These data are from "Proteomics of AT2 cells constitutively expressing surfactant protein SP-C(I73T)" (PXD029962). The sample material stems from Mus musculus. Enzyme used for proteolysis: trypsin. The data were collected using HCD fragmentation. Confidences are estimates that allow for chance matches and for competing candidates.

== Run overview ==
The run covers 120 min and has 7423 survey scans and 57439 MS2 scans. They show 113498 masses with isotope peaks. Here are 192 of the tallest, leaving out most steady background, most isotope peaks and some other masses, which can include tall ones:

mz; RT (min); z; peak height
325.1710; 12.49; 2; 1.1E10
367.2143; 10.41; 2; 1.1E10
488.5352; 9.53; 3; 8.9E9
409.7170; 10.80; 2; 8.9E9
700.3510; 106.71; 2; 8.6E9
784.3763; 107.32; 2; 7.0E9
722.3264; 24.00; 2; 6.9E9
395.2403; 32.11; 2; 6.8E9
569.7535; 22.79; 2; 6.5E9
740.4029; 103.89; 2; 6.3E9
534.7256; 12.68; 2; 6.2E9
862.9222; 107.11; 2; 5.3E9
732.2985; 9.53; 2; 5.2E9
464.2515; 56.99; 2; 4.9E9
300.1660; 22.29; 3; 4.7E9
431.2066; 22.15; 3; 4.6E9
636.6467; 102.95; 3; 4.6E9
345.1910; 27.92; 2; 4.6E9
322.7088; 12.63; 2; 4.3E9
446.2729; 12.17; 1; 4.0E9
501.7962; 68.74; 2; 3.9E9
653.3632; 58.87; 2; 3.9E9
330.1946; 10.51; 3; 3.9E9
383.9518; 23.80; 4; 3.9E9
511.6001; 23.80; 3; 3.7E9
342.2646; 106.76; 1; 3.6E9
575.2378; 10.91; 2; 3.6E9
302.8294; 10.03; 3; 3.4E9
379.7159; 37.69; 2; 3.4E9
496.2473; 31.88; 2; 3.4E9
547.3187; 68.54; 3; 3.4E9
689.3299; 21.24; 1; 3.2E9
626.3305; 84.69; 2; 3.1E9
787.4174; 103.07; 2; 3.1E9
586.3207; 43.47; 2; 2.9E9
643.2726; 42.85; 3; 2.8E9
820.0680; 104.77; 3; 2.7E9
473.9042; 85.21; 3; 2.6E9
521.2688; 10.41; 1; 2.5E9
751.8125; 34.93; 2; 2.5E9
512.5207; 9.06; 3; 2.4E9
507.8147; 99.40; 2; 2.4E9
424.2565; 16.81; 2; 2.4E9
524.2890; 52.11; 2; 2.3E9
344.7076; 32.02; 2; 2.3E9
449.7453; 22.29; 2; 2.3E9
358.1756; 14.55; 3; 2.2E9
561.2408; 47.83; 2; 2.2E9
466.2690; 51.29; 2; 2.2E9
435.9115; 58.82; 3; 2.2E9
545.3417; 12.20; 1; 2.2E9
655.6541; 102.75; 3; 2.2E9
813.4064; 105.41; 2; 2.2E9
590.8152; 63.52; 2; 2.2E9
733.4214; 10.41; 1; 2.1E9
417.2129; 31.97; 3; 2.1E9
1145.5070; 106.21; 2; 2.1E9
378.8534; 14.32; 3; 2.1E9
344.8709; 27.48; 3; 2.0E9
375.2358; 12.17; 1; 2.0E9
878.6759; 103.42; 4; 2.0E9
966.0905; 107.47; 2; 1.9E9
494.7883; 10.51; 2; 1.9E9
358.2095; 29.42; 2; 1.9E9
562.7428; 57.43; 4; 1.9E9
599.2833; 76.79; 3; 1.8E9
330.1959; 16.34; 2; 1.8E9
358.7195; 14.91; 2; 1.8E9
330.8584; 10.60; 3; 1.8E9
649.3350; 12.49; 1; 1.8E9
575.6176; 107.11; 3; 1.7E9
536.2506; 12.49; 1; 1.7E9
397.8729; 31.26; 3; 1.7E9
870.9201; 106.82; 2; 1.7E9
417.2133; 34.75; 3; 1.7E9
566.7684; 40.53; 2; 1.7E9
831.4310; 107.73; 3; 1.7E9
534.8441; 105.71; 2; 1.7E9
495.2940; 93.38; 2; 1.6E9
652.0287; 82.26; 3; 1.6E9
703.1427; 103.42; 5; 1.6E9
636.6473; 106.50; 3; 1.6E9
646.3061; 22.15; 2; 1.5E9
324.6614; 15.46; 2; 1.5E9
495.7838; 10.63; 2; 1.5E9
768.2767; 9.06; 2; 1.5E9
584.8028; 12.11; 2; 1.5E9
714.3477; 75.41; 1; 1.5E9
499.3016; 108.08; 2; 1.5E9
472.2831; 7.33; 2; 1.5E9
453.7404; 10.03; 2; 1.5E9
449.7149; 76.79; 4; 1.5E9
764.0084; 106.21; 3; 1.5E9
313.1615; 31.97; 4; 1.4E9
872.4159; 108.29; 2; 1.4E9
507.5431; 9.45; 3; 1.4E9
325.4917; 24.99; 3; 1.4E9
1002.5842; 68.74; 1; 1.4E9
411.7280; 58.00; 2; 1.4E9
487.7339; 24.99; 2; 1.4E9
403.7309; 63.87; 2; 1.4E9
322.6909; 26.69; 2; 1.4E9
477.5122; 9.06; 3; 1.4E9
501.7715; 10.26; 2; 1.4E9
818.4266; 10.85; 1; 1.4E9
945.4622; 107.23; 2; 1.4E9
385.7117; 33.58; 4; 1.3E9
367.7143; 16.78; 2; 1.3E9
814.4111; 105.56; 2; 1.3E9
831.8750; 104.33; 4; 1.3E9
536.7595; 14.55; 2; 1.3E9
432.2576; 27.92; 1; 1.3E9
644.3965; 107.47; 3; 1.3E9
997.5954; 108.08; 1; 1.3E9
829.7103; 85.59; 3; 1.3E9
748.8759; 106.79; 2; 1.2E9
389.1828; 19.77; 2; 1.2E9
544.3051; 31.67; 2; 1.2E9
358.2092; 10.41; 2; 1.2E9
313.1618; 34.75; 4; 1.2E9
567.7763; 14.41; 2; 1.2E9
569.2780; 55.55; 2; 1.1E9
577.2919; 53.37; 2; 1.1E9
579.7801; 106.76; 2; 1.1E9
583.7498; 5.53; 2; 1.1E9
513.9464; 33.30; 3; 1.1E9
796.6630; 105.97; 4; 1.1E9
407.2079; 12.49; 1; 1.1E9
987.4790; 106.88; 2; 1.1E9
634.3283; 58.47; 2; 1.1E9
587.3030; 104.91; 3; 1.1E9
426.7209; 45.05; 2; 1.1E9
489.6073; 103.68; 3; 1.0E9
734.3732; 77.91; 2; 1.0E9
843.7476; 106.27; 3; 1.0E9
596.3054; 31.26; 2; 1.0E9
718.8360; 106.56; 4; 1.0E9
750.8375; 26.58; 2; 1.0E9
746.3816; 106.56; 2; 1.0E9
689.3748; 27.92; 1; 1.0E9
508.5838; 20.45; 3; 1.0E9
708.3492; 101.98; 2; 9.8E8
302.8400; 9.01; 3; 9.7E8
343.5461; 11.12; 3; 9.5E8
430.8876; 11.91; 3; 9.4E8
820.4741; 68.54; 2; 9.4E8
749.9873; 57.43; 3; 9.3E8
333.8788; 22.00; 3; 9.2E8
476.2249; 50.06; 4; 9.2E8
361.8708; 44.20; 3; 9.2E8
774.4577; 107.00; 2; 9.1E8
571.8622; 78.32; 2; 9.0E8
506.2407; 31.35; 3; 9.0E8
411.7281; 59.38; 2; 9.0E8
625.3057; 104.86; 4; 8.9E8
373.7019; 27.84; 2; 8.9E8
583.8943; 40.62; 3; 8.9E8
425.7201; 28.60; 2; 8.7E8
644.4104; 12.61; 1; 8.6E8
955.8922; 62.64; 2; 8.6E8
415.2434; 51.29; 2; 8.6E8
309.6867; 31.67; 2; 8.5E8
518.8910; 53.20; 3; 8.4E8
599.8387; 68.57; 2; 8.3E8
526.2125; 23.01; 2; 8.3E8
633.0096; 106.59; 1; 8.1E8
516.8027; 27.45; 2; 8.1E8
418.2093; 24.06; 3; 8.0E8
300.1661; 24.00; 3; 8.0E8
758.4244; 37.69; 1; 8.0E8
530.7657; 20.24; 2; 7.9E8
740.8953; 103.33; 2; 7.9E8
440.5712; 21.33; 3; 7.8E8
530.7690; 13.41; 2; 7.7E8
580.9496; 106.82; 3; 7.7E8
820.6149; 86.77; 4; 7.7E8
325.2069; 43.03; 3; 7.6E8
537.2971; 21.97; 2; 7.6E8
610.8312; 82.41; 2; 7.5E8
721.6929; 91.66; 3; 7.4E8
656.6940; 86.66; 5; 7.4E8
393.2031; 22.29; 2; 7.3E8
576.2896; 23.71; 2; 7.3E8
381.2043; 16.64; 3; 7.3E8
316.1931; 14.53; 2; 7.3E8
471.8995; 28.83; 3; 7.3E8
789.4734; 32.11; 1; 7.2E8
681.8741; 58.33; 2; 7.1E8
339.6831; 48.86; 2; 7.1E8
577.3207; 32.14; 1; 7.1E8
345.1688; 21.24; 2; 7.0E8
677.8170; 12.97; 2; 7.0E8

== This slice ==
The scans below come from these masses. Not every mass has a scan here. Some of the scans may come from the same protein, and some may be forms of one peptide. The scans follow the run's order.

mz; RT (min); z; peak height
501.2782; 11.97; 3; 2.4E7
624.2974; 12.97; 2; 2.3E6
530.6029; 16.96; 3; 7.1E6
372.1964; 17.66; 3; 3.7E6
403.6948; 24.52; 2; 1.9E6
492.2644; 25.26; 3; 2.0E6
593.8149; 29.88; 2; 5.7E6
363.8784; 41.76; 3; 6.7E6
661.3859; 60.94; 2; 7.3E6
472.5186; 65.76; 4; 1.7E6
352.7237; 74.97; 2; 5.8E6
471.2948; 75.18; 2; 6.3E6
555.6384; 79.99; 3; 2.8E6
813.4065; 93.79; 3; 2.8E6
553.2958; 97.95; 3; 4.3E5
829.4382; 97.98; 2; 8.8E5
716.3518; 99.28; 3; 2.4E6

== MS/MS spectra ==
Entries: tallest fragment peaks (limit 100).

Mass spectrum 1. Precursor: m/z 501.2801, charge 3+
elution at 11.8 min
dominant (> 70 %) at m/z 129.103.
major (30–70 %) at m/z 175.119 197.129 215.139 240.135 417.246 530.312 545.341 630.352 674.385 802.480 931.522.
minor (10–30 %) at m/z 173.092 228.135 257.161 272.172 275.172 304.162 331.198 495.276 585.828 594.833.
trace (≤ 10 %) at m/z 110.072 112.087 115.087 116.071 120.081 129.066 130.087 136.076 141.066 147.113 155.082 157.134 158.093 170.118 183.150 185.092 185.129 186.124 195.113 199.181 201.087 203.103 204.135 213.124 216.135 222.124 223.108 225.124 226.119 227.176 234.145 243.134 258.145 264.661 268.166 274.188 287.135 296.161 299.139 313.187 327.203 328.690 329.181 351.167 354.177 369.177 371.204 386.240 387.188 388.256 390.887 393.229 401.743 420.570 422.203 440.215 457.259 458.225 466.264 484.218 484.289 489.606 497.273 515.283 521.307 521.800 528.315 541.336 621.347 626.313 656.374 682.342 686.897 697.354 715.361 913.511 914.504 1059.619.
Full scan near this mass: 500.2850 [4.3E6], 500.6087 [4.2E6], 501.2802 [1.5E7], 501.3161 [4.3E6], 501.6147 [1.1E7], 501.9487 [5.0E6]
Potential peptides:
- KEAIVMLHYIER, 75%
- EEVTQLKERLEK, 10%
Annotated peaks (top candidate): 175.119 = y1, 417.246 = y3, 240.135 = b2-18, 304.162 = y2, 495.276 = prec-18^3+, 258.145 = b2, 158.093 = y1-17, 110.072 = H immonium, 213.124 = b4-17^2+, 541.336 = b5, 136.076 = Y immonium, 393.229 = b7^2+, 112.087 = R-17 immonium, 329.181 = b3, 287.135 = y2-17

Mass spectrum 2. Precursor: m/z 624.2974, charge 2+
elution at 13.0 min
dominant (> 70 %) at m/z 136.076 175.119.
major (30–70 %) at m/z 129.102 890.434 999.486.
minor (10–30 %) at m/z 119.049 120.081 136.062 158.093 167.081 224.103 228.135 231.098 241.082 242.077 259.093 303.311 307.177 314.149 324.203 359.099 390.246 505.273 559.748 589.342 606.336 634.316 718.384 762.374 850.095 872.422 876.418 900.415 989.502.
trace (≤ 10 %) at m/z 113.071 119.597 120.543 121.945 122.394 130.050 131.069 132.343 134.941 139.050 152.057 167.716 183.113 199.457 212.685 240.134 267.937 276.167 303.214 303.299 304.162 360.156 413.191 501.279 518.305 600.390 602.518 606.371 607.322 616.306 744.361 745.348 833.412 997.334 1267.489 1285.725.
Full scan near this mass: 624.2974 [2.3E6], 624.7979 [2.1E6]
Potential peptides:
- EELNQETQTR, 99%
Annotated peaks: 175.119 = y1, 989.502 = y8, 634.316 = y5, 505.273 = y4, 876.418 = y7, 762.374 = y6, 259.093 = b2, 241.082 = b2-18, 231.098 = a2, 158.093 = y1-17, 745.348 = y6-17, 276.167 = y2, 616.306 = y5-18, 744.361 = y6-18

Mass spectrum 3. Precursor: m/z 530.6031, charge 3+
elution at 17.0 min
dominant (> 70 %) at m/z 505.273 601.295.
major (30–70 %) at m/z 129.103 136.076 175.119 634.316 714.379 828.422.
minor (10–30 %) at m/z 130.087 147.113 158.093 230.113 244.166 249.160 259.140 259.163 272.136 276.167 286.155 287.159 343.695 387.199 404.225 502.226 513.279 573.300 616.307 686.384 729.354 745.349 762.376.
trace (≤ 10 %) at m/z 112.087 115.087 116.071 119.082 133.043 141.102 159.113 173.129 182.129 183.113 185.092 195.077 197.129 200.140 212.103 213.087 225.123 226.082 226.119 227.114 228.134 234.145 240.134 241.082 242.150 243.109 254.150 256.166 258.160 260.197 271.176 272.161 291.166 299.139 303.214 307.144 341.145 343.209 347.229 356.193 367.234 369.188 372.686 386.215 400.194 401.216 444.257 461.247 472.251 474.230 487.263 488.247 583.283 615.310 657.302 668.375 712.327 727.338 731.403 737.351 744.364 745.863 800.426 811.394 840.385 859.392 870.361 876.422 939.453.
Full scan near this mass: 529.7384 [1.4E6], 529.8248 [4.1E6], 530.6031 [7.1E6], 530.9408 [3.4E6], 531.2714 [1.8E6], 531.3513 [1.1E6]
Relative to scan 2, the neutral mass is about 342.21 Da heavier. Shared peaks include scan 2's y1, y2, y4, y5, y6 and y7. Moved by the same mass: scan 2's b2 to 601.295 (b5 here).
Potential peptides:
- VSREELNQETQTR, 99%
Annotated peaks: 505.273 = y4, 601.295 = b5, 634.316 = y5, 175.119 = y1, 714.379 = b6, 828.422 = b7, 404.225 = y3, 276.167 = y2, 573.300 = a5, 762.376 = y6, 745.349 = y6-17, 387.199 = y3-17, 502.226 = int SREE, 616.307 = y5-18, 686.384 = a6, 158.093 = y1-17, 259.140 = y2-17, 230.113 = int TQ, 583.283 = b5-18, 343.209 = b3, 258.160 = y2-18, 472.251 = b4, 372.686 = y6-18^2+, 200.140 = int LN-28, 876.422 = y7, 939.453 = b8-17, 112.087 = R-17 immonium, 811.394 = b7-17, 800.426 = a7, 228.134 = int LN, 487.263 = y4-18, 859.392 = y7-17, 488.247 = y4-17, 356.193 = int LNQ, 444.257 = a4, 159.113 = a2, 744.364 = y6-18, 386.215 = y3-18, 212.103 = int TQ-18, 745.863 = y12^2+, 243.109 = int NQ, 737.351 = y12-17^2+

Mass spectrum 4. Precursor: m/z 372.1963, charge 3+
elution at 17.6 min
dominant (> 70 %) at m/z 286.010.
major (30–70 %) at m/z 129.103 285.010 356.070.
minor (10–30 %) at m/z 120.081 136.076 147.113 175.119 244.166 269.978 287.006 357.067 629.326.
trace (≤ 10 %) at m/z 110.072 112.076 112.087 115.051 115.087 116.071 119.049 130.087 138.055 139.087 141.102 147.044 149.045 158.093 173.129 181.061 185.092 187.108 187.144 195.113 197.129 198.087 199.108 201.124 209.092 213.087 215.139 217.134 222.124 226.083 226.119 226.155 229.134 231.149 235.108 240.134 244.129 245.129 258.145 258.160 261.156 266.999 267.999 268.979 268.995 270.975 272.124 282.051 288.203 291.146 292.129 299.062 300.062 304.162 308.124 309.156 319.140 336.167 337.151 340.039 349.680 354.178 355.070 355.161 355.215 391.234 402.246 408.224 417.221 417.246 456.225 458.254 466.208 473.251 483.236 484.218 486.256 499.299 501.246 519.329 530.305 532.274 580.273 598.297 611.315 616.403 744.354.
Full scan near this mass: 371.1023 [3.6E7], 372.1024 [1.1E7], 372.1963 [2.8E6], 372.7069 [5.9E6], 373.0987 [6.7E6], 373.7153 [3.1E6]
Potential peptides:
- LEKDPDLER, 90%
Annotated peaks: 629.326 = y5, 175.119 = y1, 417.246 = y3, 501.246 = y8^2+, 304.162 = y2, 532.274 = y4, 744.354 = y6, 215.139 = a2, 158.093 = y1-17, 486.256 = b4, 611.315 = y5-18, 112.087 = R-17 immonium

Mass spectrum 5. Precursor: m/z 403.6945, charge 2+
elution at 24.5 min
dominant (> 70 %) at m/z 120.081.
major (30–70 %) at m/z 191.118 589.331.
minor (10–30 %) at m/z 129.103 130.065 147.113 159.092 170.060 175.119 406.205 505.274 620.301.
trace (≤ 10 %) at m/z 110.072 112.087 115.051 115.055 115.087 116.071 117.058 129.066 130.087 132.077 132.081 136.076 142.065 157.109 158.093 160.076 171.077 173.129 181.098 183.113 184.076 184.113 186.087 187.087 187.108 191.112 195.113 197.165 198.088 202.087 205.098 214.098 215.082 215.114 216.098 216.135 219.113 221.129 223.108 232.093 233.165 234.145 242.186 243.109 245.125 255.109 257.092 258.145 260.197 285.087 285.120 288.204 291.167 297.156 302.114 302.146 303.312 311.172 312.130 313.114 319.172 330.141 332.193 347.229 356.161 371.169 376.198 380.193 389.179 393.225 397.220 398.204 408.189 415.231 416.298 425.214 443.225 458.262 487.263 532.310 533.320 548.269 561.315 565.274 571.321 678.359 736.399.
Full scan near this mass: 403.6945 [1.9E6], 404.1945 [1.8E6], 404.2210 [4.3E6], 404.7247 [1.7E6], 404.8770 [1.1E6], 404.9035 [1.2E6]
Potential peptides:
- WDVSGSR, 99%
Annotated peaks: 159.092 = W immonium, 505.274 = y5, 620.301 = y6, 406.205 = y4, 175.119 = y1, 158.093 = y1-17, 302.146 = y3-17, 389.179 = y4-17, 319.172 = y3, 302.114 = b2, 245.125 = y2-17, 487.263 = y5-18, 112.087 = R-17 immonium, 157.109 = y1-18
Looks chimeric with: AFGGQSLK (2+, m/z 404.22): 147.113 = y1, 219.113 = b2, 260.197 = y2, 347.229 = y3, 532.310 = y5, 589.331 = y6, 736.399 = y7

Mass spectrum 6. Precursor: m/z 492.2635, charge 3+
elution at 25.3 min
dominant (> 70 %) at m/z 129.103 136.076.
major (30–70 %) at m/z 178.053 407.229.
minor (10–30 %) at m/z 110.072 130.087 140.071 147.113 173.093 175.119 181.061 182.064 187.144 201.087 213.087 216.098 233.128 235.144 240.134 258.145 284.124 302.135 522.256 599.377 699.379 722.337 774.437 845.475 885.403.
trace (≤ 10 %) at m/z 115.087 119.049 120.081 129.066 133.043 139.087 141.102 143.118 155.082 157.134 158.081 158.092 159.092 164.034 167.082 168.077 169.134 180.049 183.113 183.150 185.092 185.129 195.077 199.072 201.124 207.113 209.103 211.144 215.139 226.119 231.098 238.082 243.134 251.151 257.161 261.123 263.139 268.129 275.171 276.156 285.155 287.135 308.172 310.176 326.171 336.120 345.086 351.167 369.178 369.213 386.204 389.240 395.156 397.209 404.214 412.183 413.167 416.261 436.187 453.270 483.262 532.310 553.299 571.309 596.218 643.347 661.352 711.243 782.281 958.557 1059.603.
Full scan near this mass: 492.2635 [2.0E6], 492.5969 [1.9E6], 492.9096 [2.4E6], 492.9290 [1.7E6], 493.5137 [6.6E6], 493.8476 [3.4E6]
Potential peptides:
- SQAETIALEKEQK, 99%
Annotated peaks: 129.103 = y1-18, 130.087 = y1-17, 845.475 = y7, 147.113 = y1, 258.145 = y2-17, 216.098 = b2, 774.437 = y6, 532.310 = y4, 661.352 = y5, 257.161 = y2-18, 386.204 = y3-18, 404.214 = y3, 275.171 = y2, 199.072 = b2-17, 643.347 = y5-18, 1059.603 = y9, 958.557 = y8, 287.135 = b3

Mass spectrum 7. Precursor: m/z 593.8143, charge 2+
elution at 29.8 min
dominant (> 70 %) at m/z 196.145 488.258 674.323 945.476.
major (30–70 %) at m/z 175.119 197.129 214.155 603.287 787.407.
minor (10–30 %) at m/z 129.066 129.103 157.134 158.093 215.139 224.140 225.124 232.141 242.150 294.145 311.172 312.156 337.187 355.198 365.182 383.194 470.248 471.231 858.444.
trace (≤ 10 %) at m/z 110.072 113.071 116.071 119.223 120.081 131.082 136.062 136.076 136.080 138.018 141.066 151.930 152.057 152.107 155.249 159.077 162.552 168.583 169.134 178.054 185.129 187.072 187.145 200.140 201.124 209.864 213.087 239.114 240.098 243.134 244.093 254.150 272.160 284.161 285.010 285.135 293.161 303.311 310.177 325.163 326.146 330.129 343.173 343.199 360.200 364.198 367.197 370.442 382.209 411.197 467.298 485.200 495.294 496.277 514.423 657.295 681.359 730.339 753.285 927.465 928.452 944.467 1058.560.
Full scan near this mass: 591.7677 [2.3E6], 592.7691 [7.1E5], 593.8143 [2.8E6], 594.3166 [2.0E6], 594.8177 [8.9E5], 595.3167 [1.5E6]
Potential peptides:
- QLSALADQQGR, 99%
Annotated peaks: 945.476 = y9, 674.323 = y6, 488.258 = y4, 214.155 = a2, 787.407 = y7, 603.287 = y5, 175.119 = y1, 858.444 = y8, 312.156 = b3-17, 224.140 = b2-18, 225.124 = b2-17, 311.172 = b3-18, 471.231 = y4-17, 242.150 = b2, 383.194 = b4-17, 157.134 = int AL-28, 232.141 = y2, 470.248 = y4-18, 158.093 = y1-17, 141.066 = int SA-18, 360.200 = y3, 272.160 = int LSA, 382.209 = b4-18, 1058.560 = y10, 201.124 = int LS, 495.294 = b5-18, 159.077 = int SA, 343.173 = y3-17, 927.465 = y9-18, 185.129 = int AL, 496.277 = b5-17, 254.150 = int LSA-18, 131.082 = int SA-28, 681.359 = b7-18, 657.295 = y6-17, 343.199 = int SALA, 187.072 = int AD, 244.093 = int DQ, 928.452 = y9-17

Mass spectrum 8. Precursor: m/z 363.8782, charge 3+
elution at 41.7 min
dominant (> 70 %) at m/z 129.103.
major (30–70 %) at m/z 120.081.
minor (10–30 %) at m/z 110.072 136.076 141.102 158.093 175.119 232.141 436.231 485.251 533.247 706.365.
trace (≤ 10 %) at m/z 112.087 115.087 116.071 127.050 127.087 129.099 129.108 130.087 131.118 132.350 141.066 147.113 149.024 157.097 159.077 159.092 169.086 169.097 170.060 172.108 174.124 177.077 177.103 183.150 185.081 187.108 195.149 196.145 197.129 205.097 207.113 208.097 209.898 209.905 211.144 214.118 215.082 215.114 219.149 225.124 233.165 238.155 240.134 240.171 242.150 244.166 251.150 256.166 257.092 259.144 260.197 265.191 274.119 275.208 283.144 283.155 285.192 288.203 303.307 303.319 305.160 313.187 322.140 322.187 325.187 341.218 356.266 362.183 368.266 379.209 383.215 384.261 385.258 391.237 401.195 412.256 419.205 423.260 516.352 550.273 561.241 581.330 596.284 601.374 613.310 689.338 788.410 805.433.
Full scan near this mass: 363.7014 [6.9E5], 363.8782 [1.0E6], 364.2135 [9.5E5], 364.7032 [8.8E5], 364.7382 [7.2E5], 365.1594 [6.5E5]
Potential peptides:
- [Carbamidomethyl]-VKVGVNGFGR, 75%
- VK[Carbamidomethyl]VGVNGFGR, 10%
Annotated peaks (top candidate): 129.103 = a1, 120.081 = F immonium, 232.141 = y2, 175.119 = y1, 436.231 = y4, 533.247 = y5-17, 158.093 = y1-17, 706.365 = y7, 550.273 = y5, 215.114 = y2-17, 356.266 = a3, 379.209 = y3, 177.103 = int GF-28, 112.087 = R-17 immonium, 157.097 = b1, 805.433 = y8, 256.166 = int VGV, 384.261 = b3, 362.183 = y3-17, 788.410 = y8-17, 689.338 = y7-17, 205.097 = int GF, 285.192 = b2, 419.205 = y4-17, 214.118 = int VN

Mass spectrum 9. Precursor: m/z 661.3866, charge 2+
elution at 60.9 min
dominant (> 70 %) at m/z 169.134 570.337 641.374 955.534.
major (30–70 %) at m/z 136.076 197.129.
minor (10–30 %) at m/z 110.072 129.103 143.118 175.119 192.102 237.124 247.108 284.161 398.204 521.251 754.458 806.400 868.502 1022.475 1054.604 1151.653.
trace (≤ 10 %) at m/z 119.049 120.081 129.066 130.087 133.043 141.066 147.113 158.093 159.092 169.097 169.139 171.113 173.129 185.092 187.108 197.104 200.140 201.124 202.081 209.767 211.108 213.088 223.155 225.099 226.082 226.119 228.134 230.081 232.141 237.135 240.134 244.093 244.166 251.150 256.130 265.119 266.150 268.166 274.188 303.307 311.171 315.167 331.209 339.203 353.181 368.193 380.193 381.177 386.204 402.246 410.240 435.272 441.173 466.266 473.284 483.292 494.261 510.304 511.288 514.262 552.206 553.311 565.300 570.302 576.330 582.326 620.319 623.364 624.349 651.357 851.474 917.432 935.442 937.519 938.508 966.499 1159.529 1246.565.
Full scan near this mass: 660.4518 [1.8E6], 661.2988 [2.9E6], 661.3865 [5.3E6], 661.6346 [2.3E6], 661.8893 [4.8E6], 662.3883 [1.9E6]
Potential peptides:
- AVPVSNIAPAAVGR, 99%
Annotated peaks: 955.534 = y10, 641.374 = y7, 570.337 = y6, 754.458 = y8, 868.502 = y9, 398.204 = int PVSN, 284.161 = int PVS, 175.119 = y1, 1054.604 = y11, 1151.653 = y12, 143.118 = a2, 511.288 = int PVSNI, 240.134 = int APA, 315.167 = int SNI, 553.311 = y6-17, 232.141 = y2, 268.166 = b3, 171.113 = b2, 938.508 = y10-17, 266.150 = int PVS-18, 386.204 = int SNIA, 228.134 = int AVG, 158.093 = y1-17, 473.284 = y5, 339.203 = int PAAV, 331.209 = y3, 624.349 = y7-17, 937.519 = y10-18, 402.246 = y4, 311.171 = int APAA, 851.474 = y9-17, 576.330 = y12^2+, 582.326 = int PVSNIA
Looks chimeric with: YTVQDESHSEWVSC[Carbamidomethyl]VR (3+, m/z 661.30): 265.119 = b2, 274.188 = y2, 521.251 = y4, 620.319 = y5, 806.400 = y6, 935.442 = y7, 1022.475 = y8, 1159.529 = y9, 1246.565 = y10

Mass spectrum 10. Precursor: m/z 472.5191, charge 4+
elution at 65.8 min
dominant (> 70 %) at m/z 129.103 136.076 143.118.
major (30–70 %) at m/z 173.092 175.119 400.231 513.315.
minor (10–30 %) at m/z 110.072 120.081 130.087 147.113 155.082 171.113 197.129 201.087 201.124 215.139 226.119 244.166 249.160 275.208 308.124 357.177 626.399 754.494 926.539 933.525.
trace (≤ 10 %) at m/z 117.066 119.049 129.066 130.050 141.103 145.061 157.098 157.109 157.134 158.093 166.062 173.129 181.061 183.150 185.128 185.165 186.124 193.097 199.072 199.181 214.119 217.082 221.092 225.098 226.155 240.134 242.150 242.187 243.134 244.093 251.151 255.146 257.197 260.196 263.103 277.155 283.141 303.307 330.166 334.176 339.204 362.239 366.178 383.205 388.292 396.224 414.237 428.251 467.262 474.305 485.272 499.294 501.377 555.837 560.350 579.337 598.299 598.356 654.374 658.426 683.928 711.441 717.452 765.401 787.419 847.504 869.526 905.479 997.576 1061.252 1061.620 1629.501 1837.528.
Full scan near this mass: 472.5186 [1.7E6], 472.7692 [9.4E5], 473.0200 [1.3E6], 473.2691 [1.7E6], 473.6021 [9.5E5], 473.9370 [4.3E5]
Potential peptides:
- AVAELENVKSESELLKK, 99%
Annotated peaks: 129.103 = y1-18, 143.118 = a2, 171.113 = b2, 130.087 = y1-17, 933.525 = y8, 147.113 = y1, 275.208 = y2, 1061.620 = y9, 467.262 = y8^2+, 388.292 = y3, 501.377 = y4, 257.197 = y2-18, 242.150 = b3, 717.452 = y6
Looks chimeric with: SGYLAGDKLLPQR (3+, m/z 473.27): 145.061 = b2, 175.119 = y1, 308.124 = b3, 400.231 = y3, 513.315 = y4, 626.399 = y5, 754.494 = y6, 869.526 = y7, 905.479 = b9, 926.539 = y8, 997.576 = y9

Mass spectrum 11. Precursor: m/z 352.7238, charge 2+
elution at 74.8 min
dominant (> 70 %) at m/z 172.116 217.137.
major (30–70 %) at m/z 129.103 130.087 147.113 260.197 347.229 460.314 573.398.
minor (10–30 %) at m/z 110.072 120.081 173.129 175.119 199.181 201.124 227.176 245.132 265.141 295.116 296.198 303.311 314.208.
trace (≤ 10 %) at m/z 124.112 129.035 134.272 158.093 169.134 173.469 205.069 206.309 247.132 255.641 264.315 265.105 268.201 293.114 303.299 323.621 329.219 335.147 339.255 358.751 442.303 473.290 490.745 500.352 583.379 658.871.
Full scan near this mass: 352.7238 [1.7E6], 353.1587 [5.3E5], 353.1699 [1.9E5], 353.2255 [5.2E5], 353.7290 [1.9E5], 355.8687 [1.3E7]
Potential peptides: no confident match

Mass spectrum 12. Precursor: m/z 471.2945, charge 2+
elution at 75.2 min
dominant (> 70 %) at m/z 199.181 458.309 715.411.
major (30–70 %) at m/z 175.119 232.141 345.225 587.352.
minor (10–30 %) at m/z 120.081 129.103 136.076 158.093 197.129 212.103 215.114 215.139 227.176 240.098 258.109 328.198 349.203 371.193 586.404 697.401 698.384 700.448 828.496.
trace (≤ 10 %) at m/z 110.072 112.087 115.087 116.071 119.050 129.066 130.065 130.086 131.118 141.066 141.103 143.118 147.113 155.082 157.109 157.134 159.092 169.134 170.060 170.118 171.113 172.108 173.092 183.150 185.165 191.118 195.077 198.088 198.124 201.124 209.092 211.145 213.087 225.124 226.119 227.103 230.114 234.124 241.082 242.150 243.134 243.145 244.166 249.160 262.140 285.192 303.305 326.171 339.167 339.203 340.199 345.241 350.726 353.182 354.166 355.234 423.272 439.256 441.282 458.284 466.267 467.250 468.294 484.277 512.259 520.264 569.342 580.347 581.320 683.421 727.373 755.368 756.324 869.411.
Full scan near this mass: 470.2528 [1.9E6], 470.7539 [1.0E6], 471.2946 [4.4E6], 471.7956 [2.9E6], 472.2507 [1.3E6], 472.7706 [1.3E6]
Potential peptides:
- LIQEILGR, 99%
Annotated peaks: 199.181 = a2, 715.411 = y6, 458.309 = y4, 345.225 = y3, 587.352 = y5, 232.141 = y2, 175.119 = y1, 698.384 = y6-17, 215.139 = int EI-28, 697.401 = y6-18, 371.193 = int IQE, 349.203 = y6-18^2+, 158.093 = y1-17, 227.176 = b2, 258.109 = int QE, 215.114 = y2-17, 828.496 = y7, 240.098 = int QE-18, 328.198 = y3-17, 353.182 = int IQE-18, 242.150 = int IQ, 243.134 = int EI, 569.342 = y5-18, 225.124 = int EI-18, 484.277 = b4, 230.114 = int QE-28, 441.282 = y4-17, 143.118 = int LG-28, 171.113 = int LG, 355.234 = b3, 157.109 = y1-18, 466.267 = b4-18, 112.087 = R-17 immonium, 467.250 = b4-17

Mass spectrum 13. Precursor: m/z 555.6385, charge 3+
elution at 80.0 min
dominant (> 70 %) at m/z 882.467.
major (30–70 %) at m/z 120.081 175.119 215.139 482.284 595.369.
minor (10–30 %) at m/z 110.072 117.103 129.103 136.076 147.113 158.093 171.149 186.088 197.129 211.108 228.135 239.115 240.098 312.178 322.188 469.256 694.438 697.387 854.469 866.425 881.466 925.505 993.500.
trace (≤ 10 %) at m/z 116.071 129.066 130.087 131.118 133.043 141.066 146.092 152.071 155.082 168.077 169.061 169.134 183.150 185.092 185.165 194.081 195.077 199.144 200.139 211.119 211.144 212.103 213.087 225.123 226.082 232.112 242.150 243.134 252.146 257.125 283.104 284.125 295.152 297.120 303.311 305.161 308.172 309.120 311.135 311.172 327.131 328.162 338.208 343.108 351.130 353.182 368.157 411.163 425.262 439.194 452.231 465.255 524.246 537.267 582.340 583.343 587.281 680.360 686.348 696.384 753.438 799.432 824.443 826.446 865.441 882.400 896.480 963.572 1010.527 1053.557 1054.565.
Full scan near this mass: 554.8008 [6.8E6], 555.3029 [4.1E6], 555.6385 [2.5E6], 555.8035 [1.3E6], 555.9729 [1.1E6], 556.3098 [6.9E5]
Potential peptides:
- ELLQQQAC[Carbamidomethyl]VLGLHR, 99%
Annotated peaks: 175.119 = y1, 482.284 = y4, 595.369 = y5, 215.139 = a2, 854.469 = y7, 110.072 = H immonium, 925.505 = y8, 694.438 = y6, 312.178 = y2, 158.093 = y1-17, 243.134 = b2, 425.262 = y3, 133.043 = C(cam) immonium, 225.123 = b2-18, 1054.565 = y9 iso1, 1053.557 = y9, 308.172 = int GLH, 338.208 = b3-18, 295.152 = y2-17, 465.255 = y4-17, 328.162 = int QQA
Looks chimeric with: VQGQNLFFR (2+, m/z 554.80): 228.135 = b2, 322.188 = y2, 469.256 = y3, 582.340 = y4, 696.384 = y5, 824.443 = y6, 881.466 = y7

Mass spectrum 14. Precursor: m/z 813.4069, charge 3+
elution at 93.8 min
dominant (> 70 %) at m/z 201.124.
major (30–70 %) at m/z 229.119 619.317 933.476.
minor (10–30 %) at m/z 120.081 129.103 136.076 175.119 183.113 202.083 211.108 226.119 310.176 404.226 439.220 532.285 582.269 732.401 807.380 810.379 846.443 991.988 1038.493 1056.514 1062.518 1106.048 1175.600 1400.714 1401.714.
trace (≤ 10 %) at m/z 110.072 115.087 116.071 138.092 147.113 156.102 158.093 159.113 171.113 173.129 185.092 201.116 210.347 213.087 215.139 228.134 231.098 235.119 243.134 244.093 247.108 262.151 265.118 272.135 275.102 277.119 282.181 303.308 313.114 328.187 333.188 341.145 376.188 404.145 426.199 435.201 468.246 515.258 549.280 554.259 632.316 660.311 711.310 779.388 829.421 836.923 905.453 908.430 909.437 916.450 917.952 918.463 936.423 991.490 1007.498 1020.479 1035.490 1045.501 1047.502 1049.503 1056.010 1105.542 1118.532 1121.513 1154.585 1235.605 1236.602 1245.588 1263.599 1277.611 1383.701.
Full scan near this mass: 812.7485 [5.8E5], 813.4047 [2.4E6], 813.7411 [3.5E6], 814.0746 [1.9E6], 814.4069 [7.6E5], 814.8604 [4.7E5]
Potential peptides:
- EVVEFYRDPQLESNLSQAASR, 99%
Annotated peaks: 201.124 = a2, 229.119 = b2, 619.317 = y6, 933.476 = y9, 846.443 = y8, 1062.518 = y10, 175.119 = y1, 211.108 = b2-18, 310.176 = b3-18, 404.226 = y4, 532.285 = y5, 1401.714 = y13 iso1, 732.401 = y7, 136.076 = Y immonium, 1038.493 = b8, 1400.714 = y13, 1056.514 = y18^2+ iso1, 991.988 = y17^2+ iso1, 582.269 = int FYRD, 439.220 = b4-18, 226.119 = int PQ, 202.083 = int SN, 1175.600 = y11, 120.081 = F immonium, 1245.588 = b10-18, 333.188 = y3, 328.187 = b3, 262.151 = y2, 1020.479 = b8-18, 243.134 = int LE, 515.258 = y5-17, 1263.599 = b10, 215.139 = int LE-28, 1047.502 = y18-17^2+, 376.188 = int VEF, 909.437 = y16-17^2+, 916.450 = y9-17, 185.092 = int DP-28, 1045.501 = y10-17, 991.490 = y17^2+, 1056.010 = y18^2+, 435.201 = int YRD, 905.453 = b7-18, 468.246 = int PQLE, 1105.542 = y19^2+, 158.093 = y1-17, 1236.602 = a10 iso1, 228.134 = int NL, 272.135 = int RD, 829.421 = y8-17, 341.145 = int DPQ, 1235.605 = a10, 213.087 = int DP, 917.952 = y16^2+, 277.119 = int EF

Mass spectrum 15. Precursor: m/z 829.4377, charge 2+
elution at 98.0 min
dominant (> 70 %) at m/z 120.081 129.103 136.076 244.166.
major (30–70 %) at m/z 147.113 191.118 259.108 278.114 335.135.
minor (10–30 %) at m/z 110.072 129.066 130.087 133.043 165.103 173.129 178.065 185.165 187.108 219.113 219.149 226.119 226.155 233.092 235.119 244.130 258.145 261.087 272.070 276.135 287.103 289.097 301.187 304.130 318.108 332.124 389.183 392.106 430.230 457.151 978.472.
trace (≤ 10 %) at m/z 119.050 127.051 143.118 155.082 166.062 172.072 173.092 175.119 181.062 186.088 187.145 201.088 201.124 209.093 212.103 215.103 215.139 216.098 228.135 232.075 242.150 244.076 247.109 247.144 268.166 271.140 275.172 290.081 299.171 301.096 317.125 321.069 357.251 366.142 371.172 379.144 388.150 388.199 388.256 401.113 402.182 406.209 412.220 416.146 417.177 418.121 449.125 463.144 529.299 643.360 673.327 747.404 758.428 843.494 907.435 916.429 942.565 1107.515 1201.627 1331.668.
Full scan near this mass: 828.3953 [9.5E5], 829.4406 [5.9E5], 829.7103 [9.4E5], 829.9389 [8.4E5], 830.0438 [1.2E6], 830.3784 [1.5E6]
Potential peptides:
- EC[Carbamidomethyl]QGLQVQVDLLQK, 90%
Annotated peaks: 129.103 = y1-18, 147.113 = y1, 133.043 = C(cam) immonium, 457.151 = b4-18, 272.070 = b2-18, 258.145 = y2-17, 130.087 = y1-17, 290.081 = b2, 401.113 = b3-17, 275.172 = y2, 843.494 = y7, 942.565 = y8, 388.256 = y3

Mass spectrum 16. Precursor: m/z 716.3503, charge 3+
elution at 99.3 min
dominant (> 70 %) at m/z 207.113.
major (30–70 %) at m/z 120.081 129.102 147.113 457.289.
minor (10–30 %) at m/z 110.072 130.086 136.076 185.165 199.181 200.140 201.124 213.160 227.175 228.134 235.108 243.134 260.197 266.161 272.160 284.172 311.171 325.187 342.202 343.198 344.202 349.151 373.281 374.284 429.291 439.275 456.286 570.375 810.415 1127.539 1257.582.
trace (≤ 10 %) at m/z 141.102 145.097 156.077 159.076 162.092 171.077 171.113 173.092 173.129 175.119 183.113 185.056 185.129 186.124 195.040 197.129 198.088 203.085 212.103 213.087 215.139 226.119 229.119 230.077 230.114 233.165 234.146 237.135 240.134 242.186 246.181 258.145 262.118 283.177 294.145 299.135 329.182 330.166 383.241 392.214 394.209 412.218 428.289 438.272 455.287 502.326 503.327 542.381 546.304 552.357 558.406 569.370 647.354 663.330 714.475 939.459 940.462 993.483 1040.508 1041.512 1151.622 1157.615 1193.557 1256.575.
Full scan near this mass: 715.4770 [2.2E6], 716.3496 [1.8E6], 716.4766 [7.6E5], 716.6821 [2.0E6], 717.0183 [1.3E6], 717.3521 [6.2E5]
Potential peptides:
- SFNLTAGSLESTEYTYVHK, 99%
Annotated peaks: 207.113 = a2, 129.102 = y1-18, 120.081 = F immonium, 147.113 = y1, 284.172 = y2, 110.072 = H immonium, 130.086 = y1-17, 136.076 = Y immonium, 1127.539 = y9, 343.198 = int LTAG, 235.108 = b2, 266.161 = y2-18, 311.171 = int NLT-18, 349.151 = b3, 810.415 = y6, 647.354 = y5, 546.304 = y4, 1256.575 = y10, 240.134 = int GSL-18, 383.241 = y3, 212.103 = int TAG-18, 1041.512 = y8 iso1, 329.182 = int NLT, 258.145 = int GSL, 939.459 = y7, 230.114 = int TAG, 330.166 = int SLE, 1040.508 = y8

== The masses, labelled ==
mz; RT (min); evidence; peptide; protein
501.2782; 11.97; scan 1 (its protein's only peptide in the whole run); KEAIVMLHYIER (uncertain); Clhc1, if the peptide is right (rests on one peptide)
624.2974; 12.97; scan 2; EELNQETQTR; Evpl
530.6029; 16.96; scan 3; VSREELNQETQTR; Evpl
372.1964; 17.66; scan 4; LEKDPDLER; Evpl
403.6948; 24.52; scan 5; WDVSGSR; a variant or close relative of Eprs1
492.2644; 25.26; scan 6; SQAETIALEKEQK; Cux1
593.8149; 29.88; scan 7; QLSALADQQGR; Evpl
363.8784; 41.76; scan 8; [Carbamidomethyl]-VKVGVNGFGR (site uncertain); Gapdh
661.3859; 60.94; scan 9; AVPVSNIAPAAVGR; Pdxdc1
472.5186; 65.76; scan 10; AVAELENVKSESELLKK; Cep135
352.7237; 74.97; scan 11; unknown; -
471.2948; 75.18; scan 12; LIQEILGR; Evpl
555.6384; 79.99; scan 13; ELLQQQAC[Carbamidomethyl]VLGLHR; Evpl
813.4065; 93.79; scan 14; EVVEFYRDPQLESNLSQAASR; Evpl
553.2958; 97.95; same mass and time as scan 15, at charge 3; EC[Carbamidomethyl]QGLQVQVDLLQK; Evpl
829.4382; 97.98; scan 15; EC[Carbamidomethyl]QGLQVQVDLLQK; Evpl
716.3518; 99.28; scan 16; SFNLTAGSLESTEYTYVHK; Pdxdc1

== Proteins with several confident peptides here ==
- Scans 2, 3, 4, 7, 12, 13, 14 and 15: 8 peptides of Envoplakin (Evpl, Q9D952). These scans cover residues 238-248, 681-694, 793-800, 959-979, 1469-1477, 1499-1512 and 1667-1679 of its 2035 residues.
- Scans 9 and 16: 2 peptides of Pyridoxal-dependent decarboxylase domain-containing protein 1 (Pdxdc1, Q99K01). These scans cover residues 407-420 and 662-680 of its 787 residues.